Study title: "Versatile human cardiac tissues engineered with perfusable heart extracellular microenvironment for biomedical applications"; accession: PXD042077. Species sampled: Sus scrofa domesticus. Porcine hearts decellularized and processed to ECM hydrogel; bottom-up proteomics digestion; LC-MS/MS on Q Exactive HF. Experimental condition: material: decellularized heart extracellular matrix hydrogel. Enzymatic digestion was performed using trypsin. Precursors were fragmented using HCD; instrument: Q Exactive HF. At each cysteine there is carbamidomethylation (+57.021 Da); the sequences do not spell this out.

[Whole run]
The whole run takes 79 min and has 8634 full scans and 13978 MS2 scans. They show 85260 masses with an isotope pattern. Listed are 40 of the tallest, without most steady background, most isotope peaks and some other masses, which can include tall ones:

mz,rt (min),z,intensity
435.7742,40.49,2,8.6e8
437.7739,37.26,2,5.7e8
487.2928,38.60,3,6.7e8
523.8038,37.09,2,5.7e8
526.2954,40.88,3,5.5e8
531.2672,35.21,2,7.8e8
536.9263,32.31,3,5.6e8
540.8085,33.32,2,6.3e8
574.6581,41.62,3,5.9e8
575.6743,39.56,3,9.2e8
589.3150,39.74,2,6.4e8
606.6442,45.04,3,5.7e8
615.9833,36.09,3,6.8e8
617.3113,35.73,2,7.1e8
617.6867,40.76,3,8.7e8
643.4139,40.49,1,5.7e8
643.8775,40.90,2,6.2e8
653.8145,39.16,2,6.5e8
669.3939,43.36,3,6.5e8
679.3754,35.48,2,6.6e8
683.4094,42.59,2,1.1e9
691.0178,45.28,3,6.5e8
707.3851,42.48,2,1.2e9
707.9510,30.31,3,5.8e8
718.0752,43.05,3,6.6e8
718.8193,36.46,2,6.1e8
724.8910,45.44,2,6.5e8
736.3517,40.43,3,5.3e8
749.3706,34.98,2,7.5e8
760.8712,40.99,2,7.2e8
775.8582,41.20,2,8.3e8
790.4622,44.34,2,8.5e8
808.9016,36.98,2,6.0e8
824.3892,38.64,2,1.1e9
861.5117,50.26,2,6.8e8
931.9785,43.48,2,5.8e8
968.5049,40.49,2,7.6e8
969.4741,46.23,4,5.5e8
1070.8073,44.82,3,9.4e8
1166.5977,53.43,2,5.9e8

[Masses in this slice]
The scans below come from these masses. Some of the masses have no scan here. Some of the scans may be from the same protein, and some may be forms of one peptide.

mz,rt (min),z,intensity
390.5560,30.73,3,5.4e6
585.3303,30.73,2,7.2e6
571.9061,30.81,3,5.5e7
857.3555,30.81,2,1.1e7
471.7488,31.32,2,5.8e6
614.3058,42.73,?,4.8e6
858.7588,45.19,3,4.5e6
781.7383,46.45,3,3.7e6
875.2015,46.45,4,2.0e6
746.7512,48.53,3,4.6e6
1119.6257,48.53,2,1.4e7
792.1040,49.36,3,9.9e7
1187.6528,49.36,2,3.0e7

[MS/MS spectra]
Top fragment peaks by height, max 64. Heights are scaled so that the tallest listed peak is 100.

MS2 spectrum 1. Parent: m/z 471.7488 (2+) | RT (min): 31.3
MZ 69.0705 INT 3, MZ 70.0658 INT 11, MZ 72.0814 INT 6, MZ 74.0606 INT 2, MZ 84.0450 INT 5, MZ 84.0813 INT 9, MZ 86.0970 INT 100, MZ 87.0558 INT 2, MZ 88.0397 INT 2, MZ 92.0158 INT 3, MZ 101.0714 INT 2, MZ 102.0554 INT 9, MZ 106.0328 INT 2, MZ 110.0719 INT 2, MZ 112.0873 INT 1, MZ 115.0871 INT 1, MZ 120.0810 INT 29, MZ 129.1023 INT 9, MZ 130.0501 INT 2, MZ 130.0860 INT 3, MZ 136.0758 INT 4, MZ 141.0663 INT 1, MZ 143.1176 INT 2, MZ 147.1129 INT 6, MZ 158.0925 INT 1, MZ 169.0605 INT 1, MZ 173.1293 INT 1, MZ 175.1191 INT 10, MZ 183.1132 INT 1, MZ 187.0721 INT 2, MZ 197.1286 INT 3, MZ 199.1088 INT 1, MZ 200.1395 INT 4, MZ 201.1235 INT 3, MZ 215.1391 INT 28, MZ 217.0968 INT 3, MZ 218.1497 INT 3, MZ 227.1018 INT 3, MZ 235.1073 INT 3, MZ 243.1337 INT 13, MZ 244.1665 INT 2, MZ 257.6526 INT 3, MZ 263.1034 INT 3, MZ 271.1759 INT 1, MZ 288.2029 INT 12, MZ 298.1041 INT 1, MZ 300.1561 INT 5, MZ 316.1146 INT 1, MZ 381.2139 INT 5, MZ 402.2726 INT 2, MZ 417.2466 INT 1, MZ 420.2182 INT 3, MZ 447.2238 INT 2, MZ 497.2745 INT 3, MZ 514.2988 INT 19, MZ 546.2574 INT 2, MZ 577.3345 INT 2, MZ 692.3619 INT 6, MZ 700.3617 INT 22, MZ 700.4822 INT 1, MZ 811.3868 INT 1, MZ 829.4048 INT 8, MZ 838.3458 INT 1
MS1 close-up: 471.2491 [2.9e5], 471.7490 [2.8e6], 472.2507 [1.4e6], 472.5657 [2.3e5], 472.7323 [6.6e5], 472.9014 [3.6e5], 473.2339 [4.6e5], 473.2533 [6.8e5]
Peak assignments:
mz,ion
175.1191,y1 +R
288.2029,y2 +L
417.2466,y3 +E
514.2988,y4 +P
257.6526,y4(2+)
700.3617,y6 +GE
829.4048,y7 +E
243.1337,b2 +IE
300.1561,b3 +G
158.0925,y1-NH3
271.1759,y2-NH3
497.2745,y4-NH3
811.3868,y7-H2O
215.1391,a2
169.0605,internal EG-H2O
187.0721,internal EG
199.1088,internal EP-CO
227.1018,internal EP
298.1041,internal EGE-H2O
316.1146,internal EGE
70.0658,immonium P
84.0450,immonium E-H2O
86.0970,immonium L/I
102.0554,immonium E
112.0873,immonium R-NH3
Interpretation: IEGEPELR (very high, 99%)

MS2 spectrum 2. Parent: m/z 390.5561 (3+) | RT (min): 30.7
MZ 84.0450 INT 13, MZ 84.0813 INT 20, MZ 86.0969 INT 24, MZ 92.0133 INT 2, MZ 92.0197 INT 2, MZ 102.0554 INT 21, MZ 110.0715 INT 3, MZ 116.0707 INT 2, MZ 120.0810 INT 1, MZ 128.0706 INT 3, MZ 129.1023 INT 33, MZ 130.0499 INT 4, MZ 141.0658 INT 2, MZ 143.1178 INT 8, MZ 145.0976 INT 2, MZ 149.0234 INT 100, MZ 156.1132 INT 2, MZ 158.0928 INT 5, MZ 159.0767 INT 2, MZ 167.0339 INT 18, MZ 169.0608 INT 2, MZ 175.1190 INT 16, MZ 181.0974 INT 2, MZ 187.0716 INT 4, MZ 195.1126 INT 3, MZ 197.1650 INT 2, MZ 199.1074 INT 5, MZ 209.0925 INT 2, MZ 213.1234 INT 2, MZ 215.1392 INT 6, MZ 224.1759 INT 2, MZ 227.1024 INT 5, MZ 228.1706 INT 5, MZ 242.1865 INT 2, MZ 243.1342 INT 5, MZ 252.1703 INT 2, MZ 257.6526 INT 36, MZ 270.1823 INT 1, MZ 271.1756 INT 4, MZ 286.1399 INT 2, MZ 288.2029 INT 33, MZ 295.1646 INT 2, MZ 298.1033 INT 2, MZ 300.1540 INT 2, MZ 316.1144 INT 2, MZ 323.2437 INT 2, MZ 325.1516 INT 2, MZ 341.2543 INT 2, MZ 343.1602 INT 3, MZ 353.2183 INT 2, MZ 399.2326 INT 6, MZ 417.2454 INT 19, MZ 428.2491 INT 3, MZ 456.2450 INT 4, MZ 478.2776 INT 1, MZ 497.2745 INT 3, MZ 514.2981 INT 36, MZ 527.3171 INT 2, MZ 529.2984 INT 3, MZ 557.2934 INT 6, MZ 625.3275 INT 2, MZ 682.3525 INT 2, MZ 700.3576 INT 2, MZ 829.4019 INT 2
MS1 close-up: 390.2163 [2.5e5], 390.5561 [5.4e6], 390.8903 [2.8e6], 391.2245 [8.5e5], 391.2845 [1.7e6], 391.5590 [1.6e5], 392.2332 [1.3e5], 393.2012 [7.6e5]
Against scan 1, the neutral mass is about 227.16 Da heavier. Recurring here: that scan's y1, y2, y3, y4, y4(2+), y6 and y7. Moved by the same mass: scan 1's b3 to 527.3171 (b5 here).
Peak assignments:
mz,ion
175.1190,y1 +R
288.2029,y2 +L
417.2454,y3 +E
514.2981,y4 +P
257.6526,y4(2+)
700.3576,y6 +GE
829.4019,y7 +E
228.1706,b2 +VK
341.2543,b3 +I
527.3171,b5 +EG
158.0928,y1-NH3
271.1756,y2-NH3
399.2326,y3-H2O
497.2745,y4-NH3
625.3275,y5-H2O
682.3525,y6-H2O
323.2437,b3-H2O
298.1033,internal EGE-H2O
300.1540,internal IEG
316.1144,internal EGE
428.2491,internal KIEG
84.0450,immonium E-H2O
84.0813,immonium K-NH3
86.0969,immonium L/I
102.0554,immonium E
Interpretation: VKIEGEPELR (very high, 99%)

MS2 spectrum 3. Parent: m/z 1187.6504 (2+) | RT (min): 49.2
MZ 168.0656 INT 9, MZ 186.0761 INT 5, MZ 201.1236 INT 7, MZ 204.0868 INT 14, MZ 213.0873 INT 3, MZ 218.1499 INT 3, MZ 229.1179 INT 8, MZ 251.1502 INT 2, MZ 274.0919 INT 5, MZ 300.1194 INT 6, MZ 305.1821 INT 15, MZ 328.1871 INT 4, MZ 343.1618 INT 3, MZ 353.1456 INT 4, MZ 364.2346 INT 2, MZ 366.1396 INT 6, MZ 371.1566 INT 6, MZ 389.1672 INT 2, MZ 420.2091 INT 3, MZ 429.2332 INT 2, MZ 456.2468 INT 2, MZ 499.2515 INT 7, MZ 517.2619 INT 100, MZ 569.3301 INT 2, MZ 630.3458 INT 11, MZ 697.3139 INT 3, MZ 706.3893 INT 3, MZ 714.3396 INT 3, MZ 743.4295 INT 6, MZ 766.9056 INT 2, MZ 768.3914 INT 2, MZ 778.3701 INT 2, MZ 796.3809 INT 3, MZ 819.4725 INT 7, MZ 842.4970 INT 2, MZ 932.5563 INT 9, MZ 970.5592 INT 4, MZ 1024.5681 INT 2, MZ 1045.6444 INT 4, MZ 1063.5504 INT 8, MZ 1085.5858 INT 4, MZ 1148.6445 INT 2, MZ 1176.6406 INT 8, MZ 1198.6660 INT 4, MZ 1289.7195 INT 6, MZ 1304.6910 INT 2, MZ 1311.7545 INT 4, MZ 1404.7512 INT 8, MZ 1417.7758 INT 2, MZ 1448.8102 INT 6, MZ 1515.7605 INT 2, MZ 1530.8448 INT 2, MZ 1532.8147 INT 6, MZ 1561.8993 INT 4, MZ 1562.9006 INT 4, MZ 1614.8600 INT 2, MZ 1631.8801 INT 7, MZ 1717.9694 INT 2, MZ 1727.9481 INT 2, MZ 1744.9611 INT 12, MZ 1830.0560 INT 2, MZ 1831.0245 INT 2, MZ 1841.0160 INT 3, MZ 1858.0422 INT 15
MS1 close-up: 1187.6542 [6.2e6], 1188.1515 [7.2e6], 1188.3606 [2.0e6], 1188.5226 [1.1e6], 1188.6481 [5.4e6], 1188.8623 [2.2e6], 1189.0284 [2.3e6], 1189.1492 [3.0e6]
Peak assignments:
mz,ion
218.1499,y2 +AK
305.1821,y3 +S
420.2091,y4 +D
517.2619,y5 +P
630.3458,y6 +I
743.4295,y7 +L
842.4970,y8 +V
970.5592,y9 +Q
1085.5858,y10 +D
1198.6660,y11 +I
1311.7545,y12 +L
1448.8102,y13 +H
1561.8993,y14 +I
1717.9694,y16 +GV
229.1179,b2 +DI
328.1871,b3 +V
429.2332,b4 +T
714.3396,b7 +NNG
1063.5504,b10 +VIH
1176.6406,b11 +L
1289.7195,b12 +I
1404.7512,b13 +D
1532.8147,b14 +Q
766.9056,b14(2+)
1631.8801,b15 +V
1744.9611,b16 +L
1858.0422,b17 +I
499.2515,y5-H2O
697.3139,b7-NH3
796.3809,b8-NH3
1614.8600,b15-NH3
1727.9481,b16-NH3
1841.0160,b17-NH3
201.1236,a2
1148.6445,a11
1830.0560,a17
213.0873,internal PD
251.1502,internal IH
300.1194,internal PDS
343.1618,internal DQV
364.2346,internal IHL
371.1566,internal PDSA
456.2468,internal IDQV
1562.9006,y14 M+1
Interpretation: DIVTNNGVIHLIDQVLIPDSAK (very high, 99%)

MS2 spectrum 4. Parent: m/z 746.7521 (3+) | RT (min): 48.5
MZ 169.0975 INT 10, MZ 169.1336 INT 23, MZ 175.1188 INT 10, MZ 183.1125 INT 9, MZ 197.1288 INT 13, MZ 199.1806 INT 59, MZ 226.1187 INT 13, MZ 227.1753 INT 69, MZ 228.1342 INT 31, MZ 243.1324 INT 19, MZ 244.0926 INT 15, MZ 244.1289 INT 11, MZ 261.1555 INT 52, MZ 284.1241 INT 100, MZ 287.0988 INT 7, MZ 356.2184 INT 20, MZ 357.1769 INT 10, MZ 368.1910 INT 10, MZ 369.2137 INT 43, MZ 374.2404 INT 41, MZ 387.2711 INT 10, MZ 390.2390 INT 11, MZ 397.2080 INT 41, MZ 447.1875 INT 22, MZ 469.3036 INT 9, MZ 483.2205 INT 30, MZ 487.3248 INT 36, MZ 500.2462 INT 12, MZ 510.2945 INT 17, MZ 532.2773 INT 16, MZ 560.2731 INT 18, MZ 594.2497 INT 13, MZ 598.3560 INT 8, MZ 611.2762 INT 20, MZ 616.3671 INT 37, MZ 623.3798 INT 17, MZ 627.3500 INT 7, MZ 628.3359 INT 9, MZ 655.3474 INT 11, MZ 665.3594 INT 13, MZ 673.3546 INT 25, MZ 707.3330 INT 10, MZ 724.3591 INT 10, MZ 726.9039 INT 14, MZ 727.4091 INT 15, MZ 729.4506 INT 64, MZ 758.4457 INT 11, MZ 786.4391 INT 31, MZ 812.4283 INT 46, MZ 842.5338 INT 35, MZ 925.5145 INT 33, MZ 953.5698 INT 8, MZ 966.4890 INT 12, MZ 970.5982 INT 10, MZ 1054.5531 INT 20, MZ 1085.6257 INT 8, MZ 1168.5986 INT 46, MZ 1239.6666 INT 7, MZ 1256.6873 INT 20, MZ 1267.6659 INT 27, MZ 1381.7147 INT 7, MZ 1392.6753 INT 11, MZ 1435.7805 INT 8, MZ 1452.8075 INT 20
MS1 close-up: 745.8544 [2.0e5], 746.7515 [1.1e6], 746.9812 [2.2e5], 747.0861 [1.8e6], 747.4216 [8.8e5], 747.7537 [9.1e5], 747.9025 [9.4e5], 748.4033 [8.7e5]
Peak assignments:
mz,ion
261.1555,y2 +NK
374.2404,y3 +L
487.3248,y4 +I
616.3671,y5 +E
729.4506,y6 +L
842.5338,y7 +L
970.5982,y8 +Q
1085.6257,y9 +D
1256.6873,y11 +GN
1452.8075,y13 +PV
726.9039,y13(2+)
227.1753,b2 +LL
390.2390,b3 +Y
673.3546,b6 +PAD
786.4391,b7 +I
244.1289,y2-NH3
598.3560,y5-H2O
953.5698,y8-NH3
1239.6666,y11-NH3
1435.7805,y13-NH3
655.3474,b6-H2O
199.1806,a2
758.4457,a7
169.0975,internal PA
169.1336,internal PV-CO
197.1288,internal PV
228.1342,internal LN
243.1324,internal LE
244.0926,internal DQ
284.1241,internal PAD
287.0988,internal GND
356.2184,internal LLE
357.1769,internal DQL
368.1910,internal PVGN
397.2080,internal PADI
447.1875,internal YPAD
469.3036,internal LLEI
483.2205,internal PVGND
611.2762,internal PVGNDQ
727.4091,y13(2+) M+1
Interpretation: LLYPADIPVGNDQLLEILNK (very high, 99%)

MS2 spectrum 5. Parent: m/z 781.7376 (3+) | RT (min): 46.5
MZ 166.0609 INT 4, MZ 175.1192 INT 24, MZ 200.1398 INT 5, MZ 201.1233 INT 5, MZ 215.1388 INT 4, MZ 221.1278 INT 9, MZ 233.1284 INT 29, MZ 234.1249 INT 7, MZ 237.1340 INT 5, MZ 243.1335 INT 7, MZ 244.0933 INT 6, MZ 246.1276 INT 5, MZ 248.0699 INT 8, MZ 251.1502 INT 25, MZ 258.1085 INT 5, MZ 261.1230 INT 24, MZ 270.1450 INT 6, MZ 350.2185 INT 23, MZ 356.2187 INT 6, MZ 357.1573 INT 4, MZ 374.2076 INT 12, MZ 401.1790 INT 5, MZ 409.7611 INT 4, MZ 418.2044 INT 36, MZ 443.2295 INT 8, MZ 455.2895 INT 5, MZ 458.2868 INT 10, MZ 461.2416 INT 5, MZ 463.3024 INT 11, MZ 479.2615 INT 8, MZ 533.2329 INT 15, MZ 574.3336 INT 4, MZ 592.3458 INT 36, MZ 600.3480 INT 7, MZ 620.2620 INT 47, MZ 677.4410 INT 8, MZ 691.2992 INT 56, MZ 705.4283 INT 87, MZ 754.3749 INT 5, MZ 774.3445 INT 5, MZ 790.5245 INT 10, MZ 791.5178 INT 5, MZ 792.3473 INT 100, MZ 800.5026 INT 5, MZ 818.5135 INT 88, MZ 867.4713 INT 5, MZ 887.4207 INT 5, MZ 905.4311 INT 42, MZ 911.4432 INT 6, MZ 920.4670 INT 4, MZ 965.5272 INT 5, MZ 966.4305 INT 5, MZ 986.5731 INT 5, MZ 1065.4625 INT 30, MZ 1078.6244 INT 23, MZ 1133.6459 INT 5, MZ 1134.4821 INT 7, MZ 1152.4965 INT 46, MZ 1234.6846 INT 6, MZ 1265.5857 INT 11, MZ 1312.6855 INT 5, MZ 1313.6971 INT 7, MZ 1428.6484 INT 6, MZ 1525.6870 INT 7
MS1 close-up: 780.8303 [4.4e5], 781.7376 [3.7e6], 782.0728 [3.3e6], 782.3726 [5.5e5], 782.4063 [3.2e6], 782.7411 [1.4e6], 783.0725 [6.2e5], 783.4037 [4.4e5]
Peak assignments:
mz,ion
175.1192,y1 +R
418.2044,y3 +QD
533.2329,y4 +D
620.2620,y5 +S
691.2992,y6 +A
792.3473,y7 +T
905.4311,y8 +L
1065.4625,y9 +C
1152.4965,y10 +S
1265.5857,y11 +L
1428.6484,y12 +Y
1525.6870,y13 +P
251.1502,b2 +IH
350.2185,b3 +V
463.3024,b4 +L
592.3458,b5 +E
705.4283,b6 +I
818.5135,b7 +L
409.7611,b7(2+)
458.2868,b8(2+) +P
1078.6244,b9 +Y
401.1790,y3-NH3
774.3445,y7-H2O
887.4207,y8-H2O
1134.4821,y10-H2O
574.3336,b5-H2O
800.5026,b7-H2O
201.1233,internal LS
215.1388,internal LT
233.1284,internal PY-CO
237.1340,internal HV
243.1335,internal LE
244.0933,internal DQ
248.0699,internal SC
261.1230,internal PY
356.2187,internal LEI
374.2076,internal LPY
455.2895,internal VLEI
461.2416,internal PYLS
479.2615,internal HVLE
Interpretation: IHVLEILPYLSCLTASDQDR (very high, 99%)

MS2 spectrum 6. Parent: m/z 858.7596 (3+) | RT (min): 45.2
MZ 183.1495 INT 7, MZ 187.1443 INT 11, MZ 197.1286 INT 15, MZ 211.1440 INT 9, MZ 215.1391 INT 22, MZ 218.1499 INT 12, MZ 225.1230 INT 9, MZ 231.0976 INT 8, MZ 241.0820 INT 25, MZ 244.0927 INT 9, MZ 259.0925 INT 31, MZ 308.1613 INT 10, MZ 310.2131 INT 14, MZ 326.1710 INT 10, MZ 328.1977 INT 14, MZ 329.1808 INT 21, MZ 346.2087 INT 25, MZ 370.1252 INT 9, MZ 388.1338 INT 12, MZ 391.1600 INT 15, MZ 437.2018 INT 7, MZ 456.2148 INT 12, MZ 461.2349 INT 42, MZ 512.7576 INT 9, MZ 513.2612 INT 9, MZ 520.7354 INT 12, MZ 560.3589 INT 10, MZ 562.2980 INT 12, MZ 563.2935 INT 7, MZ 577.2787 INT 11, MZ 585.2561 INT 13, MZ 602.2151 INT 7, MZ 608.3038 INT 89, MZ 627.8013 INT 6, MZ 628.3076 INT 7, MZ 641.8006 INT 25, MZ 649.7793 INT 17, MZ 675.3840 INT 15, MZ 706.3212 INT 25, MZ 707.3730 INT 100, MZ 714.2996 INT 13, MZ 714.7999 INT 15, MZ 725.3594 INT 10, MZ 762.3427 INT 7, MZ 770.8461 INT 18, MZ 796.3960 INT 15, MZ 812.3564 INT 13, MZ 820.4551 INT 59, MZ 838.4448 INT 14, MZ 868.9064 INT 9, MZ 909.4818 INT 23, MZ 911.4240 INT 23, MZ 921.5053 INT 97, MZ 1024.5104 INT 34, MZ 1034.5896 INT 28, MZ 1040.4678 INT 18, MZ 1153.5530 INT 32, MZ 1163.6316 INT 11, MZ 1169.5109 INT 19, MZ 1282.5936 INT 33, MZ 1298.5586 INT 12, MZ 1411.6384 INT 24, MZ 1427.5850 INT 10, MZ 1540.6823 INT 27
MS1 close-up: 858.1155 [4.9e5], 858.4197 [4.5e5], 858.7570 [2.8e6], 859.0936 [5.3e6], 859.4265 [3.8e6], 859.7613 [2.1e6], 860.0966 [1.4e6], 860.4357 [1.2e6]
Peak assignments:
mz,ion
218.1499,y2 +AK
346.2087,y3 +Q
461.2349,y4 +D
608.3038,y5 +F
707.3730,y6 +V
820.4551,y7 +L
921.5053,y8 +T
1034.5896,y9 +L
1163.6316,y10 +E
211.1440,b2 +IP
310.2131,b3 +V
560.3589,b5 +LH
675.3840,b6 +D
838.4448,b7 +Y
909.4818,b8 +A
1024.5104,b9 +D
512.7576,b9(2+)
1153.5530,b10 +E
577.2787,b10(2+)
1282.5936,b11 +E
641.8006,b11(2+)
1411.6384,b12 +E
706.3212,b12(2+)
1540.6823,b13 +E
770.8461,b13(2+)
328.1977,y3-H2O
329.1808,y3-NH3
183.1495,a2
187.1443,internal LT-CO
197.1286,internal PV
215.1391,internal LT
231.0976,internal EE-CO
241.0820,internal EE-H2O
244.0927,internal DQ
259.0925,internal EE
370.1252,internal EEE-H2O
388.1338,internal EEE
391.1600,internal FDQ
562.2980,internal PVLHD
725.3594,internal PVLHDY
513.2612,b9(2+) M+1
Interpretation: IPVLHDYADEEEELTLVFDQAK (very high, 99%)

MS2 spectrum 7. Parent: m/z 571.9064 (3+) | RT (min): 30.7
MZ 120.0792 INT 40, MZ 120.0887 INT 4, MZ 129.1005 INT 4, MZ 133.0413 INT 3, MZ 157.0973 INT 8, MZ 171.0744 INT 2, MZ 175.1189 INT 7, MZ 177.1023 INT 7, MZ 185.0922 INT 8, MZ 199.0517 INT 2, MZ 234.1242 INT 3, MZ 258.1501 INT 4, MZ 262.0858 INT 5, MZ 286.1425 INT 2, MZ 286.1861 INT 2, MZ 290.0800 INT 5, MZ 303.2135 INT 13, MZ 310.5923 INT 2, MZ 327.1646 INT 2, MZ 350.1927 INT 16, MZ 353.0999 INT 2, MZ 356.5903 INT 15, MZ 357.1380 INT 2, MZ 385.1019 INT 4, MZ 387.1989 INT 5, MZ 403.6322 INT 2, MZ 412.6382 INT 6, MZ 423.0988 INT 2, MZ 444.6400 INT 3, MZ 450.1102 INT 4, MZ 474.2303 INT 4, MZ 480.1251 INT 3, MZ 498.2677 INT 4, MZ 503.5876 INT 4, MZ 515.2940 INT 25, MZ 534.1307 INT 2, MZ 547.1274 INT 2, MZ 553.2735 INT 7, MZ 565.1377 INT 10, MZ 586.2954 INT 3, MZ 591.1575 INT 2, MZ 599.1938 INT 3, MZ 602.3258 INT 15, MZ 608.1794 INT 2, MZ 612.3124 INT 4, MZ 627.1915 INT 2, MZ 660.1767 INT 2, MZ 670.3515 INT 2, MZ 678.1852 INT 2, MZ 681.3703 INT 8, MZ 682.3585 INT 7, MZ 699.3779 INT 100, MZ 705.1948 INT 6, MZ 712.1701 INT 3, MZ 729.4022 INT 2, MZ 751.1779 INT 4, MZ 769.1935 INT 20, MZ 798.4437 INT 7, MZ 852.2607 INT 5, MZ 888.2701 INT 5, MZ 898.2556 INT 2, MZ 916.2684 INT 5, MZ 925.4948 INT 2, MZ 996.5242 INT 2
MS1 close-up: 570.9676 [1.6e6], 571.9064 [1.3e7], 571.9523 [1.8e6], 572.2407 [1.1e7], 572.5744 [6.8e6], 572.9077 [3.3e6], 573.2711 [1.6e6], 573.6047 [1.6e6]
Peak assignments:
mz,ion
303.2135,y2 +RK
515.2940,y4 +PD
258.1501,y4(2+)
602.3258,y5 +S
699.3779,y6 +P
350.1927,y6(2+)
798.4437,y7 +V
290.0800,b2 +CE
450.1102,b3 +C
565.1377,b4 +D
712.1701,b5 +M[Oxidation]
769.1935,b6 +G
916.2684,b7 +F
129.1005,y1-H2O
286.1861,y2-NH3
498.2677,y4-NH3
681.3703,y6-H2O
547.1274,b4-H2O
705.1948,b6-CH4SO
751.1779,b6-H2O
852.2607,b7-CH4SO
898.2556,b7-H2O
133.0413,a1
262.0858,a2
888.2701,a7
157.0973,internal PS-CO
185.0922,internal PS
423.0988,internal CDM[Oxidation]
553.2735,internal PSPDR
120.0792,immonium F
Interpretation: CECDM[Oxidation]GFVPSPDRK (very high, 99%)

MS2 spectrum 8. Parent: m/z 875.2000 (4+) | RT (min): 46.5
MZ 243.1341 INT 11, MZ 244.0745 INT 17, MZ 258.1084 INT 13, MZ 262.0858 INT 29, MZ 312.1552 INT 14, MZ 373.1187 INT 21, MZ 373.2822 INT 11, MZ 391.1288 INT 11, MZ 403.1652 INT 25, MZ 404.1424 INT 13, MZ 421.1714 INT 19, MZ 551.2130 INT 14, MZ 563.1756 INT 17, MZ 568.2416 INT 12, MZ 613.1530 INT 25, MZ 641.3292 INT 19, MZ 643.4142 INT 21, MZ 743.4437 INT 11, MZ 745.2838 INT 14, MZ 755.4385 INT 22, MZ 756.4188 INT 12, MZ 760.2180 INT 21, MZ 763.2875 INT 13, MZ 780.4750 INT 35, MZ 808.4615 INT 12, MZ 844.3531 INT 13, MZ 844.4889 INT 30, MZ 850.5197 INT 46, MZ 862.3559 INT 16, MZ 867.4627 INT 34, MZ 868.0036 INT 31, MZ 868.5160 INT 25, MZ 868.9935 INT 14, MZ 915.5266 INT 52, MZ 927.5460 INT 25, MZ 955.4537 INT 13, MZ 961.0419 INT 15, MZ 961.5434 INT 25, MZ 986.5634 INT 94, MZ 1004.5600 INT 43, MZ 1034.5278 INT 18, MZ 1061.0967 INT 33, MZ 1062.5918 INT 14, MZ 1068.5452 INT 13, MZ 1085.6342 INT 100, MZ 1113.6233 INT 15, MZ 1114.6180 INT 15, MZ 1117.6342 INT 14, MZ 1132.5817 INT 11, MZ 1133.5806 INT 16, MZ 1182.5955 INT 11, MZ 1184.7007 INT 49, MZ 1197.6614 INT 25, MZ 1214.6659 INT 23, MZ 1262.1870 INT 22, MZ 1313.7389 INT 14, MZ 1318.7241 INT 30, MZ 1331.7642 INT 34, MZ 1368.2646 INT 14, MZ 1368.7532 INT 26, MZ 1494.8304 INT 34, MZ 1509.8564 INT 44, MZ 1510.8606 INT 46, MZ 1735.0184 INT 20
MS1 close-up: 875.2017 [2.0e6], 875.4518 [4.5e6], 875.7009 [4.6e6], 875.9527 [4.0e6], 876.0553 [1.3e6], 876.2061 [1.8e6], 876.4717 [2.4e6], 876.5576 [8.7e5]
Peak assignments:
mz,ion
373.2822,y3 +LLK
643.4142,y6 +NGV
780.4750,y7 +H
927.5460,y8 +F
1113.6233,y9 +W
1214.6659,y10 +T
1313.7389,y11 +V
1509.8564,y13 +PV
755.4385,y13(2+)
1735.0184,y15 +PK
868.0036,y15(2+)
961.0419,y17(2+) +GE
1004.5600,y18(2+) +S
1061.0967,y19(2+) +L
1117.6342,y20(2+) +L
1197.6614,y21(2+) +C
1262.1870,y22(2+) +E
1318.7241,y23(2+) +L
1368.2646,y24(2+) +V
262.0858,b2 +CT
391.1288,b3 +E
563.1756,b5 +GD
763.2875,b7 +SI
862.3559,b8 +V
244.0745,b2-H2O
373.1187,b3-H2O
745.2838,b7-H2O
844.3531,b8-H2O
1133.5806,b21-H2O(2+)
243.1341,internal LE
403.1652,internal LEC
961.5434,y17(2+) M+1
1114.6180,y9 M+1
1510.8606,y13 M+1
Interpretation: CTEGDSIVLECLLSGEPKPVVTWFHNGVLLK (very high, 99%)

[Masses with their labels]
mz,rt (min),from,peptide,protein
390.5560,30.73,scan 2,VKIEGEPELR,POSTN
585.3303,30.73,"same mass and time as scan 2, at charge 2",VKIEGEPELR,POSTN
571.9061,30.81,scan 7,CECDM[Oxidation]GFVPSPDRK,a variant or close relative of FBN1
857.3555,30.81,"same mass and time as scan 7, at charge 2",CECDM[Oxidation]GFVPSPDRK,a variant or close relative of FBN1
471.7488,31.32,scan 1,IEGEPELR,POSTN
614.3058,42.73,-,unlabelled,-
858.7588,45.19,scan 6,IPVLHDYADEEEELTLVFDQAK,Ig-like domain-containing protein (A0A8D1FYE2)
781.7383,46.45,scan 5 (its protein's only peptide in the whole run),IHVLEILPYLSCLTASDQDR,Mitochondrial antiviral-signaling protein (G8HUY6) (rests on one peptide)
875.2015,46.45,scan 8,CTEGDSIVLECLLSGEPKPVVTWFHNGVLLK,Ig-like domain-containing protein (A0A8D1FYE2)
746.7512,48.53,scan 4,LLYPADIPVGNDQLLEILNK,POSTN
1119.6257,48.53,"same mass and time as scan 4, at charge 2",LLYPADIPVGNDQLLEILNK,POSTN
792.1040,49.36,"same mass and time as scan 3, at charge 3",DIVTNNGVIHLIDQVLIPDSAK,POSTN
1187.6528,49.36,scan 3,DIVTNNGVIHLIDQVLIPDSAK,POSTN

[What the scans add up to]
- Scans 1, 2, 3 and 4: 4 peptides of Periostin (POSTN, A0A8D1DPX1). These scans cover residues 350-371, 627-646 and 703-712 of its 902 residues.
- Scans 6 and 8: 2 peptides of Ig-like domain-containing protein (A0A8D1FYE2). These scans cover residues 4029-4050 and 4153-4183 of its 5582 residues.